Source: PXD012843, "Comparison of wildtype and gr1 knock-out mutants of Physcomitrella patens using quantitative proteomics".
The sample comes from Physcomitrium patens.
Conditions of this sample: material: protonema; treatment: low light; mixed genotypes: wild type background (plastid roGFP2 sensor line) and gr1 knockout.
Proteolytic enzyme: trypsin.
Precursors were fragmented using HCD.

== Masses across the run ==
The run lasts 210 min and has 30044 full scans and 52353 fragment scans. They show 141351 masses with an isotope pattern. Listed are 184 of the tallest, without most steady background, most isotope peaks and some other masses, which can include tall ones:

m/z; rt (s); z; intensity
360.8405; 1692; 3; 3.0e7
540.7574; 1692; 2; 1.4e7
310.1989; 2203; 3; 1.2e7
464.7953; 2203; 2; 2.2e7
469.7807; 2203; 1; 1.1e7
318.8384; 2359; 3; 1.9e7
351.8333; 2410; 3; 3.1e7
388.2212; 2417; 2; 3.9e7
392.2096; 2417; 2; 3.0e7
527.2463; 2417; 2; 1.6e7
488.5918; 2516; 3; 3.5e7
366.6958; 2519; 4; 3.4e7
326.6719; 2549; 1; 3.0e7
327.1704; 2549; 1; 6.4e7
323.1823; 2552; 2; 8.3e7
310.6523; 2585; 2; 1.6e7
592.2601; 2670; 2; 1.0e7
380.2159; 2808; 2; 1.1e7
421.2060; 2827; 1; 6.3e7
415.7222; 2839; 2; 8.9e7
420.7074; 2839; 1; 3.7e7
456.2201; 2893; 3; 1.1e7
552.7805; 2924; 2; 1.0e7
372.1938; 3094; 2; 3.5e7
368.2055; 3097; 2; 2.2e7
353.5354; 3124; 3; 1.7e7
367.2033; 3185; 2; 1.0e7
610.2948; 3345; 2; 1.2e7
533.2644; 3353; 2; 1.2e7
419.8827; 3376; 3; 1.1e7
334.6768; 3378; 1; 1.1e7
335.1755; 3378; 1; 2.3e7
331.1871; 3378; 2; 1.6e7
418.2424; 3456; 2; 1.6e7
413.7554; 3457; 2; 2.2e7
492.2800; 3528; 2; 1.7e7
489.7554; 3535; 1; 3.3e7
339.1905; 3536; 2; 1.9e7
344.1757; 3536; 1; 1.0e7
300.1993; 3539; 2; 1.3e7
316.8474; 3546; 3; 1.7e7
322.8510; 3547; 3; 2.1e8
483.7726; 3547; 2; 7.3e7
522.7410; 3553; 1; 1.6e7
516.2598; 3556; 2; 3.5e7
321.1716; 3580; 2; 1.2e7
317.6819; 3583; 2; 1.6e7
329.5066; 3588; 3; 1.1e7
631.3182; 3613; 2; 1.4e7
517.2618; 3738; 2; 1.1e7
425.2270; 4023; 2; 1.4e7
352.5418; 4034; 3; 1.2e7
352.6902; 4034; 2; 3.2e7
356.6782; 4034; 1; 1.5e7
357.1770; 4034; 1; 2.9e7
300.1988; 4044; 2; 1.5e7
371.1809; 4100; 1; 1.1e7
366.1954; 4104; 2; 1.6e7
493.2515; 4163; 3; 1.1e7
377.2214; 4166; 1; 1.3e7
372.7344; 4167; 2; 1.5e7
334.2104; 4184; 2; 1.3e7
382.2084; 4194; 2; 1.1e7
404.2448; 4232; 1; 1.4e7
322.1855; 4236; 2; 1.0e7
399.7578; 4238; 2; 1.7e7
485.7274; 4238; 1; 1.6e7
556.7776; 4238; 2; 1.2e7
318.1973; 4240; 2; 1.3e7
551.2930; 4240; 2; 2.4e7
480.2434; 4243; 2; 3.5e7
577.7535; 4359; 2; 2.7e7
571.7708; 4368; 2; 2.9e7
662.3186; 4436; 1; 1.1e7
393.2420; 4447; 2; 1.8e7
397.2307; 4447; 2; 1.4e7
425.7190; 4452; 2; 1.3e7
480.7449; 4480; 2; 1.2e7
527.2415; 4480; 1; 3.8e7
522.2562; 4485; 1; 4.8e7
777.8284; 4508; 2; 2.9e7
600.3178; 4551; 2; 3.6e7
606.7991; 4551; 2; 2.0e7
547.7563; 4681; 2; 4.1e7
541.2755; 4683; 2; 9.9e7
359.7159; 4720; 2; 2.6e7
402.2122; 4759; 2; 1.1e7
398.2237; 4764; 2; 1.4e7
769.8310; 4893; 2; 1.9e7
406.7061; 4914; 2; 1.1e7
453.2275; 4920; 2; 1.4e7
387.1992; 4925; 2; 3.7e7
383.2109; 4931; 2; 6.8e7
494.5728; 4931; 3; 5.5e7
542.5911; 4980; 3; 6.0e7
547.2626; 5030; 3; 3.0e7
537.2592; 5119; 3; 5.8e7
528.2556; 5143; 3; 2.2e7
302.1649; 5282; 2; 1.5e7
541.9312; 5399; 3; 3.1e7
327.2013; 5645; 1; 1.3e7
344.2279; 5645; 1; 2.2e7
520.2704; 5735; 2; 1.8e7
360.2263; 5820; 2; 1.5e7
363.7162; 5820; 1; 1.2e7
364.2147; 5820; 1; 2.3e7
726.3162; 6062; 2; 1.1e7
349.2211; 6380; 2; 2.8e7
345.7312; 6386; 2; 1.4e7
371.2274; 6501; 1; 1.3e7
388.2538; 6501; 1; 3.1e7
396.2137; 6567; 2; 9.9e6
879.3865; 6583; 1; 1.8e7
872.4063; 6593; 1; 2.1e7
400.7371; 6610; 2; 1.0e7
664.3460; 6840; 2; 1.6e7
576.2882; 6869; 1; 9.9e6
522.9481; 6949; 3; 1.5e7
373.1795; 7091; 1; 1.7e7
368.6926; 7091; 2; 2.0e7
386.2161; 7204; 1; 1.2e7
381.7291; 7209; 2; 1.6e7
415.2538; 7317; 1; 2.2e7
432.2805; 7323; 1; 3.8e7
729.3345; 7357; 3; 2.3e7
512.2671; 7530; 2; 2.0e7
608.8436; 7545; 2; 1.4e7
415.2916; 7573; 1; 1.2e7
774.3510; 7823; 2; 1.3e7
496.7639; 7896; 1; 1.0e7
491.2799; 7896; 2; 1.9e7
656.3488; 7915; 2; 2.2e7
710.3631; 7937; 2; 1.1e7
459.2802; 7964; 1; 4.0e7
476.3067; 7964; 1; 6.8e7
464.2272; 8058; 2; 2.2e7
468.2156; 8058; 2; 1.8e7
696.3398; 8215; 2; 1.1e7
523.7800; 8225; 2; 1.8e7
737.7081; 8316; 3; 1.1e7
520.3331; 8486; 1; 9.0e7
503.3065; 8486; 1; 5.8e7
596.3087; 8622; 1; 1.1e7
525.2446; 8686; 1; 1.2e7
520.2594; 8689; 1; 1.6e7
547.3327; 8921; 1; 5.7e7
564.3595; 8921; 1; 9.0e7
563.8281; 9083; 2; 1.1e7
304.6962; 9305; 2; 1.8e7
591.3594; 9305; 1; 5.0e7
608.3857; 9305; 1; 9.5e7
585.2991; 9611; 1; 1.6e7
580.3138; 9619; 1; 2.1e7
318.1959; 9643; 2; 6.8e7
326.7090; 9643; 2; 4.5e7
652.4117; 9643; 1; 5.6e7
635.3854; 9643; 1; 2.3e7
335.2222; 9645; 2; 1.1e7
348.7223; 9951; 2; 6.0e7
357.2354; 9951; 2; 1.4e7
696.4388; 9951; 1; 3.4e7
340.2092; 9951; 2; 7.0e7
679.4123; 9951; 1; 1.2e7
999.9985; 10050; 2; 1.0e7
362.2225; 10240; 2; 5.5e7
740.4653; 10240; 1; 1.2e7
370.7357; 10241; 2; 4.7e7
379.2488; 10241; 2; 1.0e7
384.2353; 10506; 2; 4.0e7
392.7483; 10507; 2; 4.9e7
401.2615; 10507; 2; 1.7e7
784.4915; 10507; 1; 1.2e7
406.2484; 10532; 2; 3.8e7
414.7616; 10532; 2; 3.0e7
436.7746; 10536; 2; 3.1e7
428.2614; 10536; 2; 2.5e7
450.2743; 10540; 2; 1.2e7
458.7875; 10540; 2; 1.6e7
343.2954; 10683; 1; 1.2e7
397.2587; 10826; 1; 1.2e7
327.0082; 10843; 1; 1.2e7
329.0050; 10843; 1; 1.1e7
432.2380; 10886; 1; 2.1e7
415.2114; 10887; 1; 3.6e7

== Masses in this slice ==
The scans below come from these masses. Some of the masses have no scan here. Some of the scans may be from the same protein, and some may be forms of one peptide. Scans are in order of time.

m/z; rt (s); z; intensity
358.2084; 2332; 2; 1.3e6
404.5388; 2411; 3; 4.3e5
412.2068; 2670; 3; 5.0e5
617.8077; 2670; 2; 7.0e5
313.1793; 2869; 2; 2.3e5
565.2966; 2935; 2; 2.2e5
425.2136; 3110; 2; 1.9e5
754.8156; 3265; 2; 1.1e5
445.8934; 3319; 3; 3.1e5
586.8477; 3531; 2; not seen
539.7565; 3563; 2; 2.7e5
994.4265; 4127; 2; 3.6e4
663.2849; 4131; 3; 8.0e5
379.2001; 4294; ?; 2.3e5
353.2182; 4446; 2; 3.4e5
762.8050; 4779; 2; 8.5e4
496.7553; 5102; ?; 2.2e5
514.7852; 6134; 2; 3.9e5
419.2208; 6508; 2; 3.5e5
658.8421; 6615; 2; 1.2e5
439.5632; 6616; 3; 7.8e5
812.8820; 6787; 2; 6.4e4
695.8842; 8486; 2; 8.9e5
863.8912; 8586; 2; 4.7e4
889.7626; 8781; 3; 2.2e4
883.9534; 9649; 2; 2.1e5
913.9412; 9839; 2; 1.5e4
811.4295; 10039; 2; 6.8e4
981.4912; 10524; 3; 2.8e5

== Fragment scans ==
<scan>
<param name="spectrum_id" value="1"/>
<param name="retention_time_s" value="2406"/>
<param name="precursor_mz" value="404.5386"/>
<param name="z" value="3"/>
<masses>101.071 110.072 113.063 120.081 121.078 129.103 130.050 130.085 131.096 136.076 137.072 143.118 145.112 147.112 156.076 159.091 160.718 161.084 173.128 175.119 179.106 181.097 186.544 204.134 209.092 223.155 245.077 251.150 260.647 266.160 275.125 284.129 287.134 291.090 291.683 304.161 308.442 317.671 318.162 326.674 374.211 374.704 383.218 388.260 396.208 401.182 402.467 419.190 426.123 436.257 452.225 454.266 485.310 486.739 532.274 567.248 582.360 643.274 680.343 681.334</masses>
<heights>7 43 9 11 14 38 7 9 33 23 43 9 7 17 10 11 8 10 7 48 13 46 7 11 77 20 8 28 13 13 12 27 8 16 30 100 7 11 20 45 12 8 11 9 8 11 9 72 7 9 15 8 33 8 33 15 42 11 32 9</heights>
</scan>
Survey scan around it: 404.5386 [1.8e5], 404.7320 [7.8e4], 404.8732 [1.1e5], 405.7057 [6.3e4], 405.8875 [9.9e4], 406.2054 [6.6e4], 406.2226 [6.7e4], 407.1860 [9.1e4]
Annotated peaks: 175.12 is y1 +R, 304.16 is y2 +E, 419.19 is y3 +D, 532.27 is y4 +I, 266.16 is b2 +HK, 452.23 is b4 +GE, 567.25 is b5 +D, 284.13 is b5(2+), 680.34 is b6 +L, 287.13 is y2-NH3, 401.18 is y3-H2O, 275.13 is b5-H2O(2+), 110.07 is immonium H
Likeliest peptide: HKGEDLIDER
Match probability: 99%
Alternative assignments: none close
From: Alpha-1,4 glucan phosphorylase (LOC112283731, A0A2K1KEE7)

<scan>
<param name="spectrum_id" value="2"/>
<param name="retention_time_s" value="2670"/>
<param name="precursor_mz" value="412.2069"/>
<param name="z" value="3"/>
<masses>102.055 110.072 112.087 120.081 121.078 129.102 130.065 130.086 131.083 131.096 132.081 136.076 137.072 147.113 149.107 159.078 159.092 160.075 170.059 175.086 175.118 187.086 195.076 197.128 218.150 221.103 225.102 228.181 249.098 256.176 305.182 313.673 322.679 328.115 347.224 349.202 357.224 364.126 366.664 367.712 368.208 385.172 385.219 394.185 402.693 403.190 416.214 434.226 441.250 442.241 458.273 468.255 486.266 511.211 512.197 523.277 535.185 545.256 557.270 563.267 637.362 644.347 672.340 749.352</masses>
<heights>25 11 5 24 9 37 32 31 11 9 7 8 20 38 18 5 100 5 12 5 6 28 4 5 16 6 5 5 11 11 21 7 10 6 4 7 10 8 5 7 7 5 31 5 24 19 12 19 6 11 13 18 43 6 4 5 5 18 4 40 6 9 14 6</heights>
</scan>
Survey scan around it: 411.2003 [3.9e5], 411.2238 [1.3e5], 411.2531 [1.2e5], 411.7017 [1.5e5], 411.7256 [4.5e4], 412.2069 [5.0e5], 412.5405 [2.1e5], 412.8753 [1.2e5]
Annotated peaks: 147.11 is y1 +K, 218.15 is y2 +A, 305.18 is y3 +S, 434.23 is y4 +E, 563.27 is y5 +E, 749.35 is y6 +W, 256.18 is b2 +RV, 385.22 is b3 +E, 486.27 is b4 +T, 672.34 is b5 +W, 129.10 is y1-H2O, 130.09 is y1-NH3, 416.21 is y4-H2O, 545.26 is y5-H2O, 366.66 is y6-NH3(2+), 120.08 is b2-NH3(2+), 468.26 is b4-H2O, 228.18 is a2, 357.22 is a3, 458.27 is a4, 644.35 is a5, 131.08 is SA-CO internal, 159.08 is SA internal, 102.06 is immonium E, 112.09 is immonium R-NH3, 159.09 is immonium W
Likeliest peptide: RVETWEESAK
Match probability: 99%
Alternative assignments: none close
From: Remorin C-terminal domain-containing protein (PHYPA_010557, A0A2K1KC75)

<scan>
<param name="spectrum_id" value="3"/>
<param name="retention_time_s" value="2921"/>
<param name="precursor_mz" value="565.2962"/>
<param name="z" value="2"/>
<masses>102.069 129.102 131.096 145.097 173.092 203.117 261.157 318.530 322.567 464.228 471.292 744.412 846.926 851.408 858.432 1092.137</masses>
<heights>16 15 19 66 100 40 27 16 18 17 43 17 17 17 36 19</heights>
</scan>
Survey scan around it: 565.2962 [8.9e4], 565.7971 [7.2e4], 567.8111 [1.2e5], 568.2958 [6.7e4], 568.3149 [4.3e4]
Annotated peaks: 261.16 is y2 +NK, 471.29 is y4 +PI, 858.43 is y8, 173.09 is b2 +TA, 129.10 is y1-H2O, 145.10 is a2
Likeliest peptide: TAVDNGTPINK
Match probability: 90%
Alternative assignments: none close
From: Ketol-acid reductoisomerase, chloroplastic (LOC112296085, A9TQQ1)

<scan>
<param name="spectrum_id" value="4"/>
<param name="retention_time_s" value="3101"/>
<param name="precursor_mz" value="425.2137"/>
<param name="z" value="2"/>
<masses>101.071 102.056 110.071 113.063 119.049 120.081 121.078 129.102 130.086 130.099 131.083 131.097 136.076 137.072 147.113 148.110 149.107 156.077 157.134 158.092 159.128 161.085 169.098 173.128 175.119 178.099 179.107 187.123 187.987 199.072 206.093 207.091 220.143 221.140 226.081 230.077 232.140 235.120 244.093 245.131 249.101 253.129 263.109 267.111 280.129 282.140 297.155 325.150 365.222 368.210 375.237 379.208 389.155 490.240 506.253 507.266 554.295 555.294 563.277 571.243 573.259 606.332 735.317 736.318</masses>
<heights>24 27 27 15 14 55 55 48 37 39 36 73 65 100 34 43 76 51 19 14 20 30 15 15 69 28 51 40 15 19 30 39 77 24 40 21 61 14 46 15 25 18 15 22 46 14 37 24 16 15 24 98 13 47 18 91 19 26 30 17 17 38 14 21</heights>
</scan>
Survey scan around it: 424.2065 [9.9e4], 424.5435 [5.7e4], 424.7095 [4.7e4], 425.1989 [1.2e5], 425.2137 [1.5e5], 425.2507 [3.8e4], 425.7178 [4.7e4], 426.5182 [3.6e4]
Annotated peaks: 175.12 is y1 +R, 232.14 is y2 +G, 379.21 is y3 +F, 507.27 is y4 +Q, 606.33 is y5 +V, 244.09 is b2 +EN, 158.09 is y1-NH3, 490.24 is y4-NH3, 226.08 is b2-H2O, 325.15 is b3-H2O, 102.06 is a1, 101.07 is immonium Q, 120.08 is immonium F
Likeliest peptide: ENVQFGR
Match probability: 90%
Alternative assignments: none close
From: NADH dehydrogenase [ubiquinone] 1 alpha subcomplex subunit 12 (LOC112293094, A0A2K1J7C1)

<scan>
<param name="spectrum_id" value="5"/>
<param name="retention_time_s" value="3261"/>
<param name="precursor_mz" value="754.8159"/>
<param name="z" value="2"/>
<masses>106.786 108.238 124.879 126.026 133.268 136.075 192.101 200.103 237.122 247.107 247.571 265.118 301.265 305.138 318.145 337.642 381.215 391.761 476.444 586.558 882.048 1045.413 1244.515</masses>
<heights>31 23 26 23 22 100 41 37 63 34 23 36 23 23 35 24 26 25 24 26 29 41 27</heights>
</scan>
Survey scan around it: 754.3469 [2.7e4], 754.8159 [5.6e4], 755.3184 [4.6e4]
Annotated peaks: 381.22 is y3 +AYK, 1045.41 is y9, 1244.52 is y11 +AQ, 265.12 is b2 +YT, 247.11 is b2-H2O, 318.15 is b3-H2O, 237.12 is a2, 200.10 is AQ internal, 136.08 is immonium Y
Likeliest peptide: YTAQGM[Oxidation]SEEDAYK
Match probability: 90%
Alternative assignments: none close
From: Ketol-acid reductoisomerase, chloroplastic (LOC112296085, A9TQQ1)

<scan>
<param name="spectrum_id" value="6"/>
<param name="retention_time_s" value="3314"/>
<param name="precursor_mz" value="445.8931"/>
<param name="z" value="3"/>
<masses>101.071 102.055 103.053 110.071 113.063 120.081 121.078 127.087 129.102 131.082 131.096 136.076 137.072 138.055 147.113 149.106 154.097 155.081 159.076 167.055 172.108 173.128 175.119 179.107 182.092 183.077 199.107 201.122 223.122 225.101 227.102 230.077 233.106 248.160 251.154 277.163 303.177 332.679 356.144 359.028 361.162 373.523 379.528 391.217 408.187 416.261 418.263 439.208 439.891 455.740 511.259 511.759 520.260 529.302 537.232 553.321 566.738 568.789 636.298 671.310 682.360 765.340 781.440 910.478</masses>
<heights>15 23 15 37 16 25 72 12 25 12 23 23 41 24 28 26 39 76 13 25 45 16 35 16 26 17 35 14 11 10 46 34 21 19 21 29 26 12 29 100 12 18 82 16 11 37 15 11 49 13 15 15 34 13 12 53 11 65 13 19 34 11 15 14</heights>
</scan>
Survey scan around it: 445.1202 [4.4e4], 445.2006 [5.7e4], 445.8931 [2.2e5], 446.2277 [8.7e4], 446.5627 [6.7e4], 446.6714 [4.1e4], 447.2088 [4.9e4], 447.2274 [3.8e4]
Annotated peaks: 175.12 is y1 +R, 303.18 is y2 +Q, 416.26 is y3 +L, 553.32 is y4 +H, 277.16 is y4(2+), 682.36 is y5 +E, 781.44 is y6 +V, 391.22 is y6(2+), 910.48 is y7 +E, 455.74 is y7(2+), 520.26 is y8(2+) +E, 568.79 is y9(2+) +P, 379.53 is y9(3+), 332.68 is y5-H2O(2+), 511.26 is y8-H2O(2+), 182.09 is b2-H2O, 183.08 is b2-NH3, 408.19 is b4-H2O, 537.23 is b5-H2O, 636.30 is b6-H2O, 765.34 is b7-H2O, 101.07 is a1, 172.11 is a2, 439.89 is p-H2O(3+), 356.14 is PEE internal, 102.06 is immonium E, 110.07 is immonium H, 511.76 is y8-H2O(2+) 13C
Likeliest peptide: QAPEEVEHLQR
Match probability: 99%
Alternative assignments: none close
From: Alpha-1,4 glucan phosphorylase (LOC112283731, A0A2K1KEE7)

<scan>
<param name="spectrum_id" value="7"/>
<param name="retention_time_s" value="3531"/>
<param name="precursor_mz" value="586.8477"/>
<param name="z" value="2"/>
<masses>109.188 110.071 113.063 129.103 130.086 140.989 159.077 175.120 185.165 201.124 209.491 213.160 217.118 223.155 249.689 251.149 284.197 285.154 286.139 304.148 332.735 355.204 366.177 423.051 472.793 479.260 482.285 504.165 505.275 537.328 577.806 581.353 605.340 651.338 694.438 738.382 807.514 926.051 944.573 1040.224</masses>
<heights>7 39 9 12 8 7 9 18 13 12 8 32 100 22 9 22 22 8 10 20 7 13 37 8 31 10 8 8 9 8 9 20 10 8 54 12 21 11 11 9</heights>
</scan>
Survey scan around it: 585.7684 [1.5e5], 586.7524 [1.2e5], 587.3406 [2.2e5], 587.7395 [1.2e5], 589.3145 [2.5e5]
Annotated peaks: 175.12 is y1 +R, 482.29 is y4 +IGH, 581.35 is y5 +V, 694.44 is y6 +I, 807.51 is y7 +I, 944.57 is y8 +H, 472.79 is y8(2+), 366.18 is b3 +VEH, 479.26 is b4 +I, 201.12 is a2, 110.07 is immonium H
Likeliest peptide: VEHIIVIGHR
Match probability: 99%
Alternative assignments: none close
From: Carbonic anhydrase (LOC112286940, A0A7I4BP56)

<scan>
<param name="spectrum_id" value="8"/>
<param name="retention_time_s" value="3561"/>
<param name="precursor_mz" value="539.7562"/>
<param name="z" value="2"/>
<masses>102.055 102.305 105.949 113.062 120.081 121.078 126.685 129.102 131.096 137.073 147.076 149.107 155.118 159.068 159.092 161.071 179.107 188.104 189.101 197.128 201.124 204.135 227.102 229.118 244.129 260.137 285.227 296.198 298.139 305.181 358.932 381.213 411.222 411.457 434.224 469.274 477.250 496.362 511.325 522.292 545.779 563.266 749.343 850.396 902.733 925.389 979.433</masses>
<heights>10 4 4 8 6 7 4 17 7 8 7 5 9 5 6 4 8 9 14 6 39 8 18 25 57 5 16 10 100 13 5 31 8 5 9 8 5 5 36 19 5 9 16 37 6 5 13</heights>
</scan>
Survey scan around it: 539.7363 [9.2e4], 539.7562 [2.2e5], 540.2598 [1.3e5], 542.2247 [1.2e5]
Compared with scan 2, the neutral mass is about 156.10 Da lighter. Recurring here: that scan's y3, y4, y5 and y6. Shifted by that mass: scan 2's b3 to 229.12 (b2 here).
Annotated peaks: 305.18 is y3 +SAK, 434.22 is y4 +E, 563.27 is y5 +E, 749.34 is y6 +W, 850.40 is y7 +T, 979.43 is y8 +E, 229.12 is b2 +VE, 129.10 is y1-H2O, 201.12 is a2, 102.06 is immonium E, 159.09 is immonium W
Likeliest peptide: VETWEESAK
Match probability: 99%
Alternative assignments: none close
From: Remorin C-terminal domain-containing protein (PHYPA_010557, A0A2K1KC75)

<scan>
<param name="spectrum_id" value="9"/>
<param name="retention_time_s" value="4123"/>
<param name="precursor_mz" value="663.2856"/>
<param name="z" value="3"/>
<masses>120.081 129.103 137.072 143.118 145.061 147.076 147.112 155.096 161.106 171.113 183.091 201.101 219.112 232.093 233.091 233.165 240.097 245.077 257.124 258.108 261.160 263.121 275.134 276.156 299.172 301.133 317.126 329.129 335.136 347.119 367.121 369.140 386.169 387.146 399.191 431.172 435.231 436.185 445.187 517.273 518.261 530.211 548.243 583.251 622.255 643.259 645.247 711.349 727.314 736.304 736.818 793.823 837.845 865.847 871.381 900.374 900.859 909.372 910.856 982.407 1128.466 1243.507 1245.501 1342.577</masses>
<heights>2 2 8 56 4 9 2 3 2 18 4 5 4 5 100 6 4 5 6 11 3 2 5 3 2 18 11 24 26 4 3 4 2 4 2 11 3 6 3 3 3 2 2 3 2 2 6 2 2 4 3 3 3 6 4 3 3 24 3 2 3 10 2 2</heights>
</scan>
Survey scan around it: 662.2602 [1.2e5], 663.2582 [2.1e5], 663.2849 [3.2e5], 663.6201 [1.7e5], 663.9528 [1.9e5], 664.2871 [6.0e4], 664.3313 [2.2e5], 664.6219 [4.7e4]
Annotated peaks: 147.11 is y1 +K, 276.16 is y2 +E, 436.19 is y3 +C[Carbamidomethyl], 583.25 is y4 +F, 711.35 is y5 +K, 871.38 is y6 +C[Carbamidomethyl], 1128.47 is y8 +EQ, 1243.51 is y9 +D, 622.26 is y9(2+), 1342.58 is y10 +V, 736.30 is y11(2+) +E, 793.82 is y12(2+) +D, 865.85 is y14(2+) +GS, 909.37 is y15(2+) +S, 171.11 is b2 +AV, 129.10 is y1-H2O, 982.41 is y7-NH3, 900.37 is y15-H2O(2+), 900.86 is y15-NH3(2+), 727.31 is b8-H2O, 143.12 is a2, 232.09 is SGS internal, 347.12 is SGSD internal, 120.08 is immonium F
Likeliest peptide: AVSGSDEVDEQC[Carbamidomethyl]KFC[Carbamidomethyl]EK
Match probability: 99%
Alternative assignments: none close
From: Carbonic anhydrase (LOC112286940, A0A7I4BP56)

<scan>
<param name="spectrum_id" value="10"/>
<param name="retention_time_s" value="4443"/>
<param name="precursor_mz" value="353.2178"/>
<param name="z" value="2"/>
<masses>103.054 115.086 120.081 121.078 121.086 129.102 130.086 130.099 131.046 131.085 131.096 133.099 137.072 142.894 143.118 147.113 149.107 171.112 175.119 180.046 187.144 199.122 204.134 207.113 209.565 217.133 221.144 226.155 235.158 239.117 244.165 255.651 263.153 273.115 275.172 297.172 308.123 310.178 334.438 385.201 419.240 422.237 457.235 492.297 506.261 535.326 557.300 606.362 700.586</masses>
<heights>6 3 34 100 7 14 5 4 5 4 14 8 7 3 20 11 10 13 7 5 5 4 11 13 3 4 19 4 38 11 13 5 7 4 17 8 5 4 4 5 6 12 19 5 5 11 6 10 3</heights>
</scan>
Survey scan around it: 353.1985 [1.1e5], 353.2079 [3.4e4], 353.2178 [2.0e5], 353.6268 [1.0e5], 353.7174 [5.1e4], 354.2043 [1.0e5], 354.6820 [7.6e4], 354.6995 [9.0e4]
Annotated peaks: 147.11 is y1 +K, 204.13 is y2 +G, 275.17 is y3 +A, 422.24 is y4 +F, 535.33 is y5 +I, 606.36 is y6 +A, 171.11 is b2 +VA, 129.10 is y1-H2O, 130.09 is y1-NH3, 143.12 is a2, 120.08 is immonium F
Likeliest peptide: VAIFAGK
Match probability: 99%
Alternative assignments: none close
From: Alpha-1,4 glucan phosphorylase (LOC112283731, A0A2K1KEE7)

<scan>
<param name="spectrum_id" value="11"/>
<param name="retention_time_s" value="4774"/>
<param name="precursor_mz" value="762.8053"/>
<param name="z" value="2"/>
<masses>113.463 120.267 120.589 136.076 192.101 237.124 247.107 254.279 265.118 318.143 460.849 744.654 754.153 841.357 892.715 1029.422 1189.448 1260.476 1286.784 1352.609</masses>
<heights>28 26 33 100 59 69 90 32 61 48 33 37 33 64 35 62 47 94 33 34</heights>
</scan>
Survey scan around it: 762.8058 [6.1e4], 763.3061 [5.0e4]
Annotated peaks: 841.36 is y7, 1029.42 is y9 +GM, 1189.45 is y10 +C[Carbamidomethyl], 1260.48 is y11 +A, 265.12 is b2 +YT, 247.11 is b2-H2O, 318.14 is b3-H2O, 237.12 is a2, 136.08 is immonium Y
Likeliest peptide: YTAC[Carbamidomethyl]GMSEEDAYK
Match probability: 90%
Alternative assignments: none close
From: a variant or close relative of Ketol-acid reductoisomerase, chloroplastic (LOC112296085, A9TQQ1)

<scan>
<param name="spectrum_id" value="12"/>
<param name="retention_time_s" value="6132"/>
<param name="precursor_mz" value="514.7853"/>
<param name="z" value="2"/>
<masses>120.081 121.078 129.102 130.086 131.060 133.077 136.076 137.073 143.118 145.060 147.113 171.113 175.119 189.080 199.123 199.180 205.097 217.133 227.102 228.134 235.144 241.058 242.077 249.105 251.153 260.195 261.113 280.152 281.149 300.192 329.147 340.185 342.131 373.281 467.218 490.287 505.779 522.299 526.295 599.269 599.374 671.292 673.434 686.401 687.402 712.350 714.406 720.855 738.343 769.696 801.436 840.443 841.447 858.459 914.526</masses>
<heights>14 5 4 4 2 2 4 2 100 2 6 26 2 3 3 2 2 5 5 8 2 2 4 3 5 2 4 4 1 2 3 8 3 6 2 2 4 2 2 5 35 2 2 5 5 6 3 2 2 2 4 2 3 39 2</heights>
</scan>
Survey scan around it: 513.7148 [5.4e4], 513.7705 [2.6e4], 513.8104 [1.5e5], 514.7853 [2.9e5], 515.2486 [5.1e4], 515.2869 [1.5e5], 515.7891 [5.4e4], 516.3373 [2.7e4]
Annotated peaks: 147.11 is y1 +K, 260.20 is y2 +L, 373.28 is y3 +L, 599.37 is y5 +PE, 300.19 is y5(2+), 714.41 is y6 +D, 801.44 is y7 +S, 858.46 is y8 +G, 171.11 is b2 +GL, 228.13 is b3 +G, 129.10 is y1-H2O, 130.09 is y1-NH3, 840.44 is y8-H2O, 143.12 is a2, 505.78 is p-H2O(2+), 145.06 is GS internal, 227.10 is PE internal, 340.19 is PEL internal, 342.13 is DPE internal
Likeliest peptide: GLGSDPELLK
Match probability: 99%
Alternative assignments: none close
From: Chlorophyll a-b binding protein, chloroplastic (LOC112287759, A0A2K1K0C7)

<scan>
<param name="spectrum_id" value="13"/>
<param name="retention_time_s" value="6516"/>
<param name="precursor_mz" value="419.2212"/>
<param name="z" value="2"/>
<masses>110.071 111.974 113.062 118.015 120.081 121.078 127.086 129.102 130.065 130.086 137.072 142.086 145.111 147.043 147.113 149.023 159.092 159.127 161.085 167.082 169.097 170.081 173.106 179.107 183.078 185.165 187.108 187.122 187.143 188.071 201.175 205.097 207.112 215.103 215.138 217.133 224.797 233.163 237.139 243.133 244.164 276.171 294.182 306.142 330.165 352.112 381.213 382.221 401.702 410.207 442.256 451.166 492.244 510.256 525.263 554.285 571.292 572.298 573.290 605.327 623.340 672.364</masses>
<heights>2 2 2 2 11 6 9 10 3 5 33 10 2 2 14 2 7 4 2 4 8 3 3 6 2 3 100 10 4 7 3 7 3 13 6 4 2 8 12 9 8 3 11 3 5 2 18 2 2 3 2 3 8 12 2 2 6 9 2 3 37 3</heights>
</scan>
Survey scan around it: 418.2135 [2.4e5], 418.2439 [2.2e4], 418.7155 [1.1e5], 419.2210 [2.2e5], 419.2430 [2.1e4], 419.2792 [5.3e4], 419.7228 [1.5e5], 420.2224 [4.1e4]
Annotated peaks: 147.11 is y1 +K, 294.18 is y2 +F, 381.21 is y3 +S, 510.26 is y4 +E, 623.34 is y5 +L, 215.10 is b2 +DV, 129.10 is y1-H2O, 130.09 is y1-NH3, 276.17 is y2-H2O, 492.24 is y4-H2O, 605.33 is y5-H2O, 187.11 is a2, 215.14 is LE-CO internal, 243.13 is LE internal, 330.17 is LES internal, 120.08 is immonium F
Likeliest peptide: DVLESFK
Match probability: 90%
Alternative assignments: none close
From: a variant or close relative of Ketol-acid reductoisomerase, chloroplastic (LOC112296085, A9TQQ1)

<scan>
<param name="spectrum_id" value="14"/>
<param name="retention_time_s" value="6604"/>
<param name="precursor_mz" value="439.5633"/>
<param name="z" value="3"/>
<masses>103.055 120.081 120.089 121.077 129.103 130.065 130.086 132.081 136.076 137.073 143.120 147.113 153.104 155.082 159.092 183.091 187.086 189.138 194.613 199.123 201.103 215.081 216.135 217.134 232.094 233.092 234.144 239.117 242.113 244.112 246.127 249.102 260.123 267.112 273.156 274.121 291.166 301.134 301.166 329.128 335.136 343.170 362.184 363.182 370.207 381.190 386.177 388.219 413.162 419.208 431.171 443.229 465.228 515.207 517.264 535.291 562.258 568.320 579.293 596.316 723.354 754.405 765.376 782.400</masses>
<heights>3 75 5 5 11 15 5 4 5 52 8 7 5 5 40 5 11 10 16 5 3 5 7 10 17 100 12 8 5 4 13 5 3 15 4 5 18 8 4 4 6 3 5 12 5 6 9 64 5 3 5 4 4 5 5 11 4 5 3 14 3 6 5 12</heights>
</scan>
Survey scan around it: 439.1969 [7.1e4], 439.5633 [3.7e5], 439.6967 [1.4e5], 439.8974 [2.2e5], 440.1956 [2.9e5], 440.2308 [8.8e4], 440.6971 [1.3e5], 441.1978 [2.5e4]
Annotated peaks: 147.11 is y1 +K, 234.14 is y2 +S, 291.17 is y3 +G, 388.22 is y4 +P, 194.61 is y4(2+), 535.29 is y5 +F, 386.18 is b3 +NDR, 596.32 is b5 +PL, 782.40 is b6 +W, 129.10 is y1-H2O, 130.09 is y1-NH3, 216.14 is y2-H2O, 273.16 is y3-H2O, 370.21 is y4-H2O, 579.29 is b5-NH3, 765.38 is b6-NH3, 568.32 is a5, 754.41 is a6, 155.08 is PG internal, 242.11 is PGS internal, 120.08 is immonium F, 159.09 is immonium W
Likeliest peptide: NDRPLWFPGSK
Match probability: 99%
Alternative assignments: none close
From: Chlorophyll a-b binding protein, chloroplastic (LOC112287759, A0A2K1K0C7)

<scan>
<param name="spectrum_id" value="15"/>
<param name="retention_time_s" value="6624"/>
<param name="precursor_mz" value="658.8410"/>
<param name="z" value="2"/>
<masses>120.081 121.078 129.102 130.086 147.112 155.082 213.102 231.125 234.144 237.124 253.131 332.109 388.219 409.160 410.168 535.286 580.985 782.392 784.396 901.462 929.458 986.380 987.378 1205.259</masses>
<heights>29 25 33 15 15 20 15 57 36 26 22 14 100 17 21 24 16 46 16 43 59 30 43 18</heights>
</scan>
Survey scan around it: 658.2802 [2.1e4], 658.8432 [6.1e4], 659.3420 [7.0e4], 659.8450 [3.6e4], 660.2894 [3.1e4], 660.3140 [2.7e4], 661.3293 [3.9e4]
Same neutral mass as scan 14, in a different charge state and at about the same time. Shared peaks include scan 14's b6, y1, y2, y4 and y5.
Annotated peaks: 147.11 is y1 +K, 234.14 is y2 +S, 388.22 is y4 +PG, 535.29 is y5 +F, 782.39 is b6, 929.46 is b7 +F, 129.10 is y1-H2O, 130.09 is y1-NH3, 901.46 is a7, 155.08 is PG internal, 120.08 is immonium F
Likeliest peptide: NDRPLWFPGSK
Match probability: 85%
Alternative assignments: none close
From: Chlorophyll a-b binding protein, chloroplastic (LOC112287759, A0A2K1K0C7)

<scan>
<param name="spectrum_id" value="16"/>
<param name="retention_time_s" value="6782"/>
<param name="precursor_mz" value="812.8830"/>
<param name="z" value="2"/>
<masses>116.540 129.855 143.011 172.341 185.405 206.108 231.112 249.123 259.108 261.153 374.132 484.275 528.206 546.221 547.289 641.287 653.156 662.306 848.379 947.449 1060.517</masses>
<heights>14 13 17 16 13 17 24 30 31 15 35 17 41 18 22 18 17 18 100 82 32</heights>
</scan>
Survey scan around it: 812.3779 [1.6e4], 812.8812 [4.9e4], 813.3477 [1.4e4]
Annotated peaks: 261.15 is y2 +NK, 547.29 is y5 +TQG, 662.31 is y6 +D, 848.38 is y8 +GE, 947.45 is y9 +V, 1060.52 is y10 +L, 259.11 is b2-H2O, 374.13 is b3-H2O, 546.22 is b5-H2O, 249.12 is a2
Likeliest peptide: EFDATLVGEDTQGNK as its M+1 isotope
Match probability: 90%
Alternative assignments: none close
From: NADH dehydrogenase [ubiquinone] 1 alpha subcomplex subunit 12 (LOC112293094, A0A2K1J7C1)

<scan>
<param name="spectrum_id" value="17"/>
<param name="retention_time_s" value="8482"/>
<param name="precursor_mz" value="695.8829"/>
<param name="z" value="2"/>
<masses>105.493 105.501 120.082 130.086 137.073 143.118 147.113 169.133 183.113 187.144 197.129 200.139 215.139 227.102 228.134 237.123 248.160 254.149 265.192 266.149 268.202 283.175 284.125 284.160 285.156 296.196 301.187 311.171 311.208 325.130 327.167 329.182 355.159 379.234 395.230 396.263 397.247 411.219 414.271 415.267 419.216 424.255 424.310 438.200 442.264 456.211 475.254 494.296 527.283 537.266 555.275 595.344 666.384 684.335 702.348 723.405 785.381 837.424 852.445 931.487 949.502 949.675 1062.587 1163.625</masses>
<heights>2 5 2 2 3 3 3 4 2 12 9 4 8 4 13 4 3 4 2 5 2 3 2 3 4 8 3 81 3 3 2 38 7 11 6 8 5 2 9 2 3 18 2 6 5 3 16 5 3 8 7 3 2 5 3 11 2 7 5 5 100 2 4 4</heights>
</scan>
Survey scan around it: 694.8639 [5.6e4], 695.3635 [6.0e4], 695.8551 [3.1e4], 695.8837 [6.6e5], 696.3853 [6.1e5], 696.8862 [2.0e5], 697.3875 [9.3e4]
Annotated peaks: 147.11 is y1 +K, 248.16 is y2 +T, 395.23 is y3 +F, 494.30 is y4 +V, 595.34 is y5 +T, 666.38 is y6 +A, 723.41 is y7 +G, 852.45 is y8 +E, 949.50 is y9 +P, 475.25 is y9(2+), 1062.59 is y10 +I, 1163.63 is y11 +T, 228.13 is b3 +GGI, 329.18 is b4 +T, 442.26 is b5 +I, 130.09 is y1-NH3, 931.49 is y9-H2O, 311.17 is b4-H2O, 424.26 is b5-H2O, 200.14 is a3, 301.19 is a4, 414.27 is a5, 187.14 is IT-CO internal, 197.13 is IT-H2O internal, 215.14 is IT internal, 227.10 is PE internal, 284.13 is PEG internal, 355.16 is PEGA internal, 456.21 is PEGAT internal, 555.28 is PEGATV internal, 120.08 is immonium F
Likeliest peptide: GGITIPEGATVFTK
Match probability: 99%
Alternative assignments: none close
From: Germin-like protein (LOC112275806, A0A7I3ZHZ8)

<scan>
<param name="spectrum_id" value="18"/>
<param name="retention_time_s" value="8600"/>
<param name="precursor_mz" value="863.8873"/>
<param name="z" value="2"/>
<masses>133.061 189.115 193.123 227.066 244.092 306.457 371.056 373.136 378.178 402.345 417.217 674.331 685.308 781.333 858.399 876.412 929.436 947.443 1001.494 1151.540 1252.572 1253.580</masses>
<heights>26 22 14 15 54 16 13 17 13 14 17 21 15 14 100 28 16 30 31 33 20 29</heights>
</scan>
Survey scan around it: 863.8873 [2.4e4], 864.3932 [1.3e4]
Annotated peaks: -
Likeliest peptide: unknown

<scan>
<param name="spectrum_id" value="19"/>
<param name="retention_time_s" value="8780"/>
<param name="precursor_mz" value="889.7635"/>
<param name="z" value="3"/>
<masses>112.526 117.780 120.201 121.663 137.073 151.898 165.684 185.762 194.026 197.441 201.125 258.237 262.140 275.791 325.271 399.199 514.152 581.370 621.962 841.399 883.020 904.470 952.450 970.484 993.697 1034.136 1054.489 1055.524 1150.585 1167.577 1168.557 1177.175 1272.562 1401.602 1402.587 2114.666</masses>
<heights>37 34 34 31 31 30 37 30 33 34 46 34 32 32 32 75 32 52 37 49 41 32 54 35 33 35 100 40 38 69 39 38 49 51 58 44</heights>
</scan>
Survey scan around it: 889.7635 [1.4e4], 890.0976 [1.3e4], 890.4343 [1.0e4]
Annotated peaks: 262.14 is y2 +DK, 399.20 is y3 +H, 841.40 is y7, 1272.56 is y11, 1401.60 is y12 +E, 581.37 is b6, 1054.49 is b10, 1167.58 is b11 +L, 952.45 is y8-H2O, 1150.59 is b11-NH3
Likeliest peptide: VPSIIADNEDLVESSQEIDDVHDK
Match probability: 90%
Alternative assignments: none close
From: Uncharacterized protein (LOC112294952, A0A2K1J0R5)

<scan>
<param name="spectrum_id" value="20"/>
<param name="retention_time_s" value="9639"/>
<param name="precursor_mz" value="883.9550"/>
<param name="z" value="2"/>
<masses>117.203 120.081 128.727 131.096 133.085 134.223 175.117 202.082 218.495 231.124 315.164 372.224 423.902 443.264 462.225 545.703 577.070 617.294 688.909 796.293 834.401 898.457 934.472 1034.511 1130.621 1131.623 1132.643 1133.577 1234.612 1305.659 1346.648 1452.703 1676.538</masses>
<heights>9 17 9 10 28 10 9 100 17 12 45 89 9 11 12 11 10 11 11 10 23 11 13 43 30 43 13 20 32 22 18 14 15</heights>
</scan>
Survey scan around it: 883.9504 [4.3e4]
Annotated peaks: 372.22 is y4, 443.26 is y5 +A, 834.40 is y8 +DEF, 1034.51 is y10 +TV, 1133.58 is y11 +V, 1234.61 is y12 +T, 1305.66 is y13 +A, 202.08 is b2 +SN, 315.16 is b3 +I, 617.29 is b6-NH3, 120.08 is immonium F
Likeliest peptide: SNIFATVTVDEFAPGAK
Match probability: 99%
Alternative assignments: none close
From: Uncharacterized protein (LOC112286994, A9TTQ2)

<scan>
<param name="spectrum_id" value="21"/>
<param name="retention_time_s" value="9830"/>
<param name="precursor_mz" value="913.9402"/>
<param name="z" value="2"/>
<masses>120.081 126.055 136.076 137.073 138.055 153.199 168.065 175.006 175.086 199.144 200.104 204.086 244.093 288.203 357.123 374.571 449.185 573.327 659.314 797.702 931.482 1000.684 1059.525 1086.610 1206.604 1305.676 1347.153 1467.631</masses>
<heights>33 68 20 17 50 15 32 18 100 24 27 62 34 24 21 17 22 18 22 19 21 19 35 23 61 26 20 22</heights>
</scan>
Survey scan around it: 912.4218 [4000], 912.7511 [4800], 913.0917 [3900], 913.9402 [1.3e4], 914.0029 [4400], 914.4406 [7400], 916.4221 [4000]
Annotated peaks: 288.20 is y2 +LR, 931.48 is y9, 1059.53 is y11 +GA, 1206.60 is y12 +F, 1305.68 is y13 +V, 244.09 is b2 +EN, 357.12 is b3-H2O, 120.08 is immonium F
Likeliest peptide: ENMFVFGATAEEVGGLR
Match probability: 90%
Alternative assignments: none close
From: Alpha-1,4 glucan phosphorylase (LOC112283731, A0A2K1KEE7)

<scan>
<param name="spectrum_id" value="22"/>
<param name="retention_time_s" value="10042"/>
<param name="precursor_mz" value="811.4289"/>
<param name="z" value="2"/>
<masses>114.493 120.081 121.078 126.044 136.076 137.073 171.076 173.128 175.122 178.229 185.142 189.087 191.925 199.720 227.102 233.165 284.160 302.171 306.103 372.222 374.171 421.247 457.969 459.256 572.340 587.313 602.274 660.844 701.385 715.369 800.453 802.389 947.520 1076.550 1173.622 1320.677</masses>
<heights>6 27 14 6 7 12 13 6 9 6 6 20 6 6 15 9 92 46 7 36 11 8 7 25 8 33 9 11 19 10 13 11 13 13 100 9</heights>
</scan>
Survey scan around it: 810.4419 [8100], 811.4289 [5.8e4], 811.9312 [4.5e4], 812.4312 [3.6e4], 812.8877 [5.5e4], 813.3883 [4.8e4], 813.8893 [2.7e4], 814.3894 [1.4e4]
Annotated peaks: 372.22 is y3 +PQK, 459.26 is y4 +S, 572.34 is y5 +L, 701.39 is y6 +E, 800.45 is y7 +V, 947.52 is y8 +F, 1076.55 is y9 +E, 1173.62 is y10 +P, 587.31 is y10(2+), 1320.68 is y11 +F, 660.84 is y11(2+), 189.09 is b2 +TS, 302.17 is b3 +L, 171.08 is b2-H2O, 284.16 is b3-H2O, 227.10 is PE internal, 374.17 is FPE internal, 715.37 is PEFVEL internal, 120.08 is immonium F
Likeliest peptide: TSLFPEFVELSPQK
Match probability: 99%
Alternative assignments: none close
From: Alpha-1,4 glucan phosphorylase (LOC112283731, A0A2K1KEE7)

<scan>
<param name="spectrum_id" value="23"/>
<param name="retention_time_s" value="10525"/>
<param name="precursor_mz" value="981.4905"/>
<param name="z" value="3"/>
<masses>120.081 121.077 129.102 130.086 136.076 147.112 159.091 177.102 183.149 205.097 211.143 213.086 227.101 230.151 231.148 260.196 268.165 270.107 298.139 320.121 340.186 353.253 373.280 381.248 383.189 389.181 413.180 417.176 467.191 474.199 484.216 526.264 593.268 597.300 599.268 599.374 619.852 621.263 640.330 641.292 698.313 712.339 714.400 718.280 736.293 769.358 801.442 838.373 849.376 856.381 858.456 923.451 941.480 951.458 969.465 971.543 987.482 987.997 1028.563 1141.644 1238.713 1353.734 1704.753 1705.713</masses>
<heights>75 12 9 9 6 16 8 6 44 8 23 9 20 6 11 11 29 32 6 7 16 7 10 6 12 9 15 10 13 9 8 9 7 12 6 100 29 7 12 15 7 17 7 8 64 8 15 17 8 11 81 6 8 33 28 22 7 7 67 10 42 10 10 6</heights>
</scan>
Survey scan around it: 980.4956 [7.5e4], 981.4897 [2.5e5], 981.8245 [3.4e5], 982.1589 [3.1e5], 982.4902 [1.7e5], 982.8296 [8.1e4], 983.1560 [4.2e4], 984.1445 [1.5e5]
Relative to scan 12, this peptide measures about 1913.89 Da heavier. Shared peaks include scan 12's y1, y2, y3, y5, y6, y7 and y8.
Annotated peaks: 147.11 is y1 +K, 260.20 is y2 +L, 373.28 is y3 +L, 599.37 is y5 +PE, 714.40 is y6 +D, 801.44 is y7 +S, 858.46 is y8 +G, 971.54 is y9 +L, 1028.56 is y10 +G, 1141.64 is y11 +L, 1238.71 is y12 +P, 619.85 is y12(2+), 1353.73 is y13 +D, 987.48 is y19(2+), 298.14 is b3 +APE, 484.22 is b4 +W, 597.30 is b5 +L, 712.34 is b6 +D, 769.36 is b7 +G, 856.38 is b8 +S, 969.47 is b9 +L, 1704.75 is b16, 129.10 is y1-H2O, 130.09 is y1-NH3, 838.37 is b8-H2O, 951.46 is b9-H2O, 177.10 is FG-CO internal, 183.15 is LP-CO internal, 205.10 is FG internal, 211.14 is LP internal, 213.09 is DP internal, 227.10 is PE internal, 268.17 is LPG internal, 270.11 is PGD internal, 320.12 is GDF internal, 340.19 is PEL internal, 381.25 is PLGL internal, 383.19 is LPGD internal, 413.18 is PEW internal, 417.18 is PGDF internal, 467.19 is DFGF internal, 474.20 is PGDFG internal, 526.26 is PEWL internal, 621.26 is PGDFGF internal, 641.29 is PEWLD internal, 698.31 is PEWLDG internal, 120.08 is immonium F, 159.09 is immonium W
Likeliest peptide: APEWLDGSLPGDFGFDPLGLGSDPELLK
Match probability: 99%
Alternative assignments: none close
From: Chlorophyll a-b binding protein, chloroplastic (LOC112287759, A0A2K1K0C7)

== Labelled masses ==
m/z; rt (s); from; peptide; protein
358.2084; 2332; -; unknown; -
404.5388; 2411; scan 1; HKGEDLIDER; Alpha-1,4 glucan phosphorylase (A0A2K1KEE7)
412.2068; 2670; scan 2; RVETWEESAK; Remorin C-terminal domain-containing protein (A0A2K1KC75)
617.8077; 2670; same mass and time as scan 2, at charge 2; RVETWEESAK; Remorin C-terminal domain-containing protein (A0A2K1KC75)
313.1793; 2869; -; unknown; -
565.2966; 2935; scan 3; TAVDNGTPINK; Ketol-acid reductoisomerase, chloroplastic (A9TQQ1)
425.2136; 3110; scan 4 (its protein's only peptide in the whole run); ENVQFGR; NADH dehydrogenase [ubiquinone] 1 alpha subcomplex subunit 12 (A0A2K1J7C1) (rests on one peptide)
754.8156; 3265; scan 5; YTAQGM[Oxidation]SEEDAYK; Ketol-acid reductoisomerase, chloroplastic (A9TQQ1)
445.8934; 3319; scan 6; QAPEEVEHLQR; Alpha-1,4 glucan phosphorylase (A0A2K1KEE7)
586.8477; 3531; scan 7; VEHIIVIGHR; Carbonic anhydrase (A0A7I4BP56)
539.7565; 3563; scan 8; VETWEESAK; Remorin C-terminal domain-containing protein (A0A2K1KC75)
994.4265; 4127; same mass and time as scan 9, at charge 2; AVSGSDEVDEQC[Carbamidomethyl]KFC[Carbamidomethyl]EK; Carbonic anhydrase (A0A7I4BP56)
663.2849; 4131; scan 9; AVSGSDEVDEQC[Carbamidomethyl]KFC[Carbamidomethyl]EK; Carbonic anhydrase (A0A7I4BP56)
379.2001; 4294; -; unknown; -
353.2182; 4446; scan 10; VAIFAGK; Alpha-1,4 glucan phosphorylase (A0A2K1KEE7)
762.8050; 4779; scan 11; YTAC[Carbamidomethyl]GMSEEDAYK; a variant or close relative of Ketol-acid reductoisomerase, chloroplastic (A9TQQ1)
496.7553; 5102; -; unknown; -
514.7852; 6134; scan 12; GLGSDPELLK; Chlorophyll a-b binding protein, chloroplastic (A0A2K1K0C7)
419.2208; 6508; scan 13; DVLESFK; a variant or close relative of Ketol-acid reductoisomerase, chloroplastic (A9TQQ1)
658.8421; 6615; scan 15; NDRPLWFPGSK; Chlorophyll a-b binding protein, chloroplastic (A0A2K1K0C7)
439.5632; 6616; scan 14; NDRPLWFPGSK; Chlorophyll a-b binding protein, chloroplastic (A0A2K1K0C7)
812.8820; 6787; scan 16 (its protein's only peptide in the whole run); EFDATLVGEDTQGNK as its M+1 isotope; NADH dehydrogenase [ubiquinone] 1 alpha subcomplex subunit 12 (A0A2K1J7C1) (rests on one peptide)
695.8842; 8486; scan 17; GGITIPEGATVFTK; Germin-like protein (A0A7I3ZHZ8)
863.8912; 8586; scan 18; unknown; -
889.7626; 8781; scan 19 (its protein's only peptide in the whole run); VPSIIADNEDLVESSQEIDDVHDK; Uncharacterized protein (A0A2K1J0R5) (rests on one peptide)
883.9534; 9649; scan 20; SNIFATVTVDEFAPGAK; Uncharacterized protein (A9TTQ2)
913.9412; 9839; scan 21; ENMFVFGATAEEVGGLR; Alpha-1,4 glucan phosphorylase (A0A2K1KEE7)
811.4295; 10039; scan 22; TSLFPEFVELSPQK; Alpha-1,4 glucan phosphorylase (A0A2K1KEE7)
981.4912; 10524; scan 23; APEWLDGSLPGDFGFDPLGLGSDPELLK; Chlorophyll a-b binding protein, chloroplastic (A0A2K1K0C7)

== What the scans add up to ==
- Scans 1, 6, 10, 21 and 22: 5 peptides of Alpha-1,4 glucan phosphorylase (LOC112283731, A0A2K1KEE7). These scans cover residues 11-21, 453-466, 594-600, 698-714 and 719-728 of its 829 residues.
- Scans 2 and 8: 2 peptides of Remorin C-terminal domain-containing protein (PHYPA_010557, A0A2K1KC75). These scans cover residues 181-190 of its 288 residues.
- Scans 3, 5, 11 and 13: 4 peptides of Ketol-acid reductoisomerase, chloroplastic (LOC112296085, A9TQQ1) or of its close relatives.
- Scans 4 and 16: 2 peptides of NADH dehydrogenase [ubiquinone] 1 alpha subcomplex subunit 12 (LOC112293094, A0A2K1J7C1). These scans cover residues 47-61 and 67-73 of its 174 residues.
- Scans 7 and 9: 2 peptides of Carbonic anhydrase (LOC112286940, A0A7I4BP56). These scans cover residues 181-190 and 227-243 of its 297 residues.
- Scans 12, 14, 15 and 23: 3 peptides of Chlorophyll a-b binding protein, chloroplastic (LOC112287759, A0A2K1K0C7). These scans cover residues 63-101 of its 273 residues.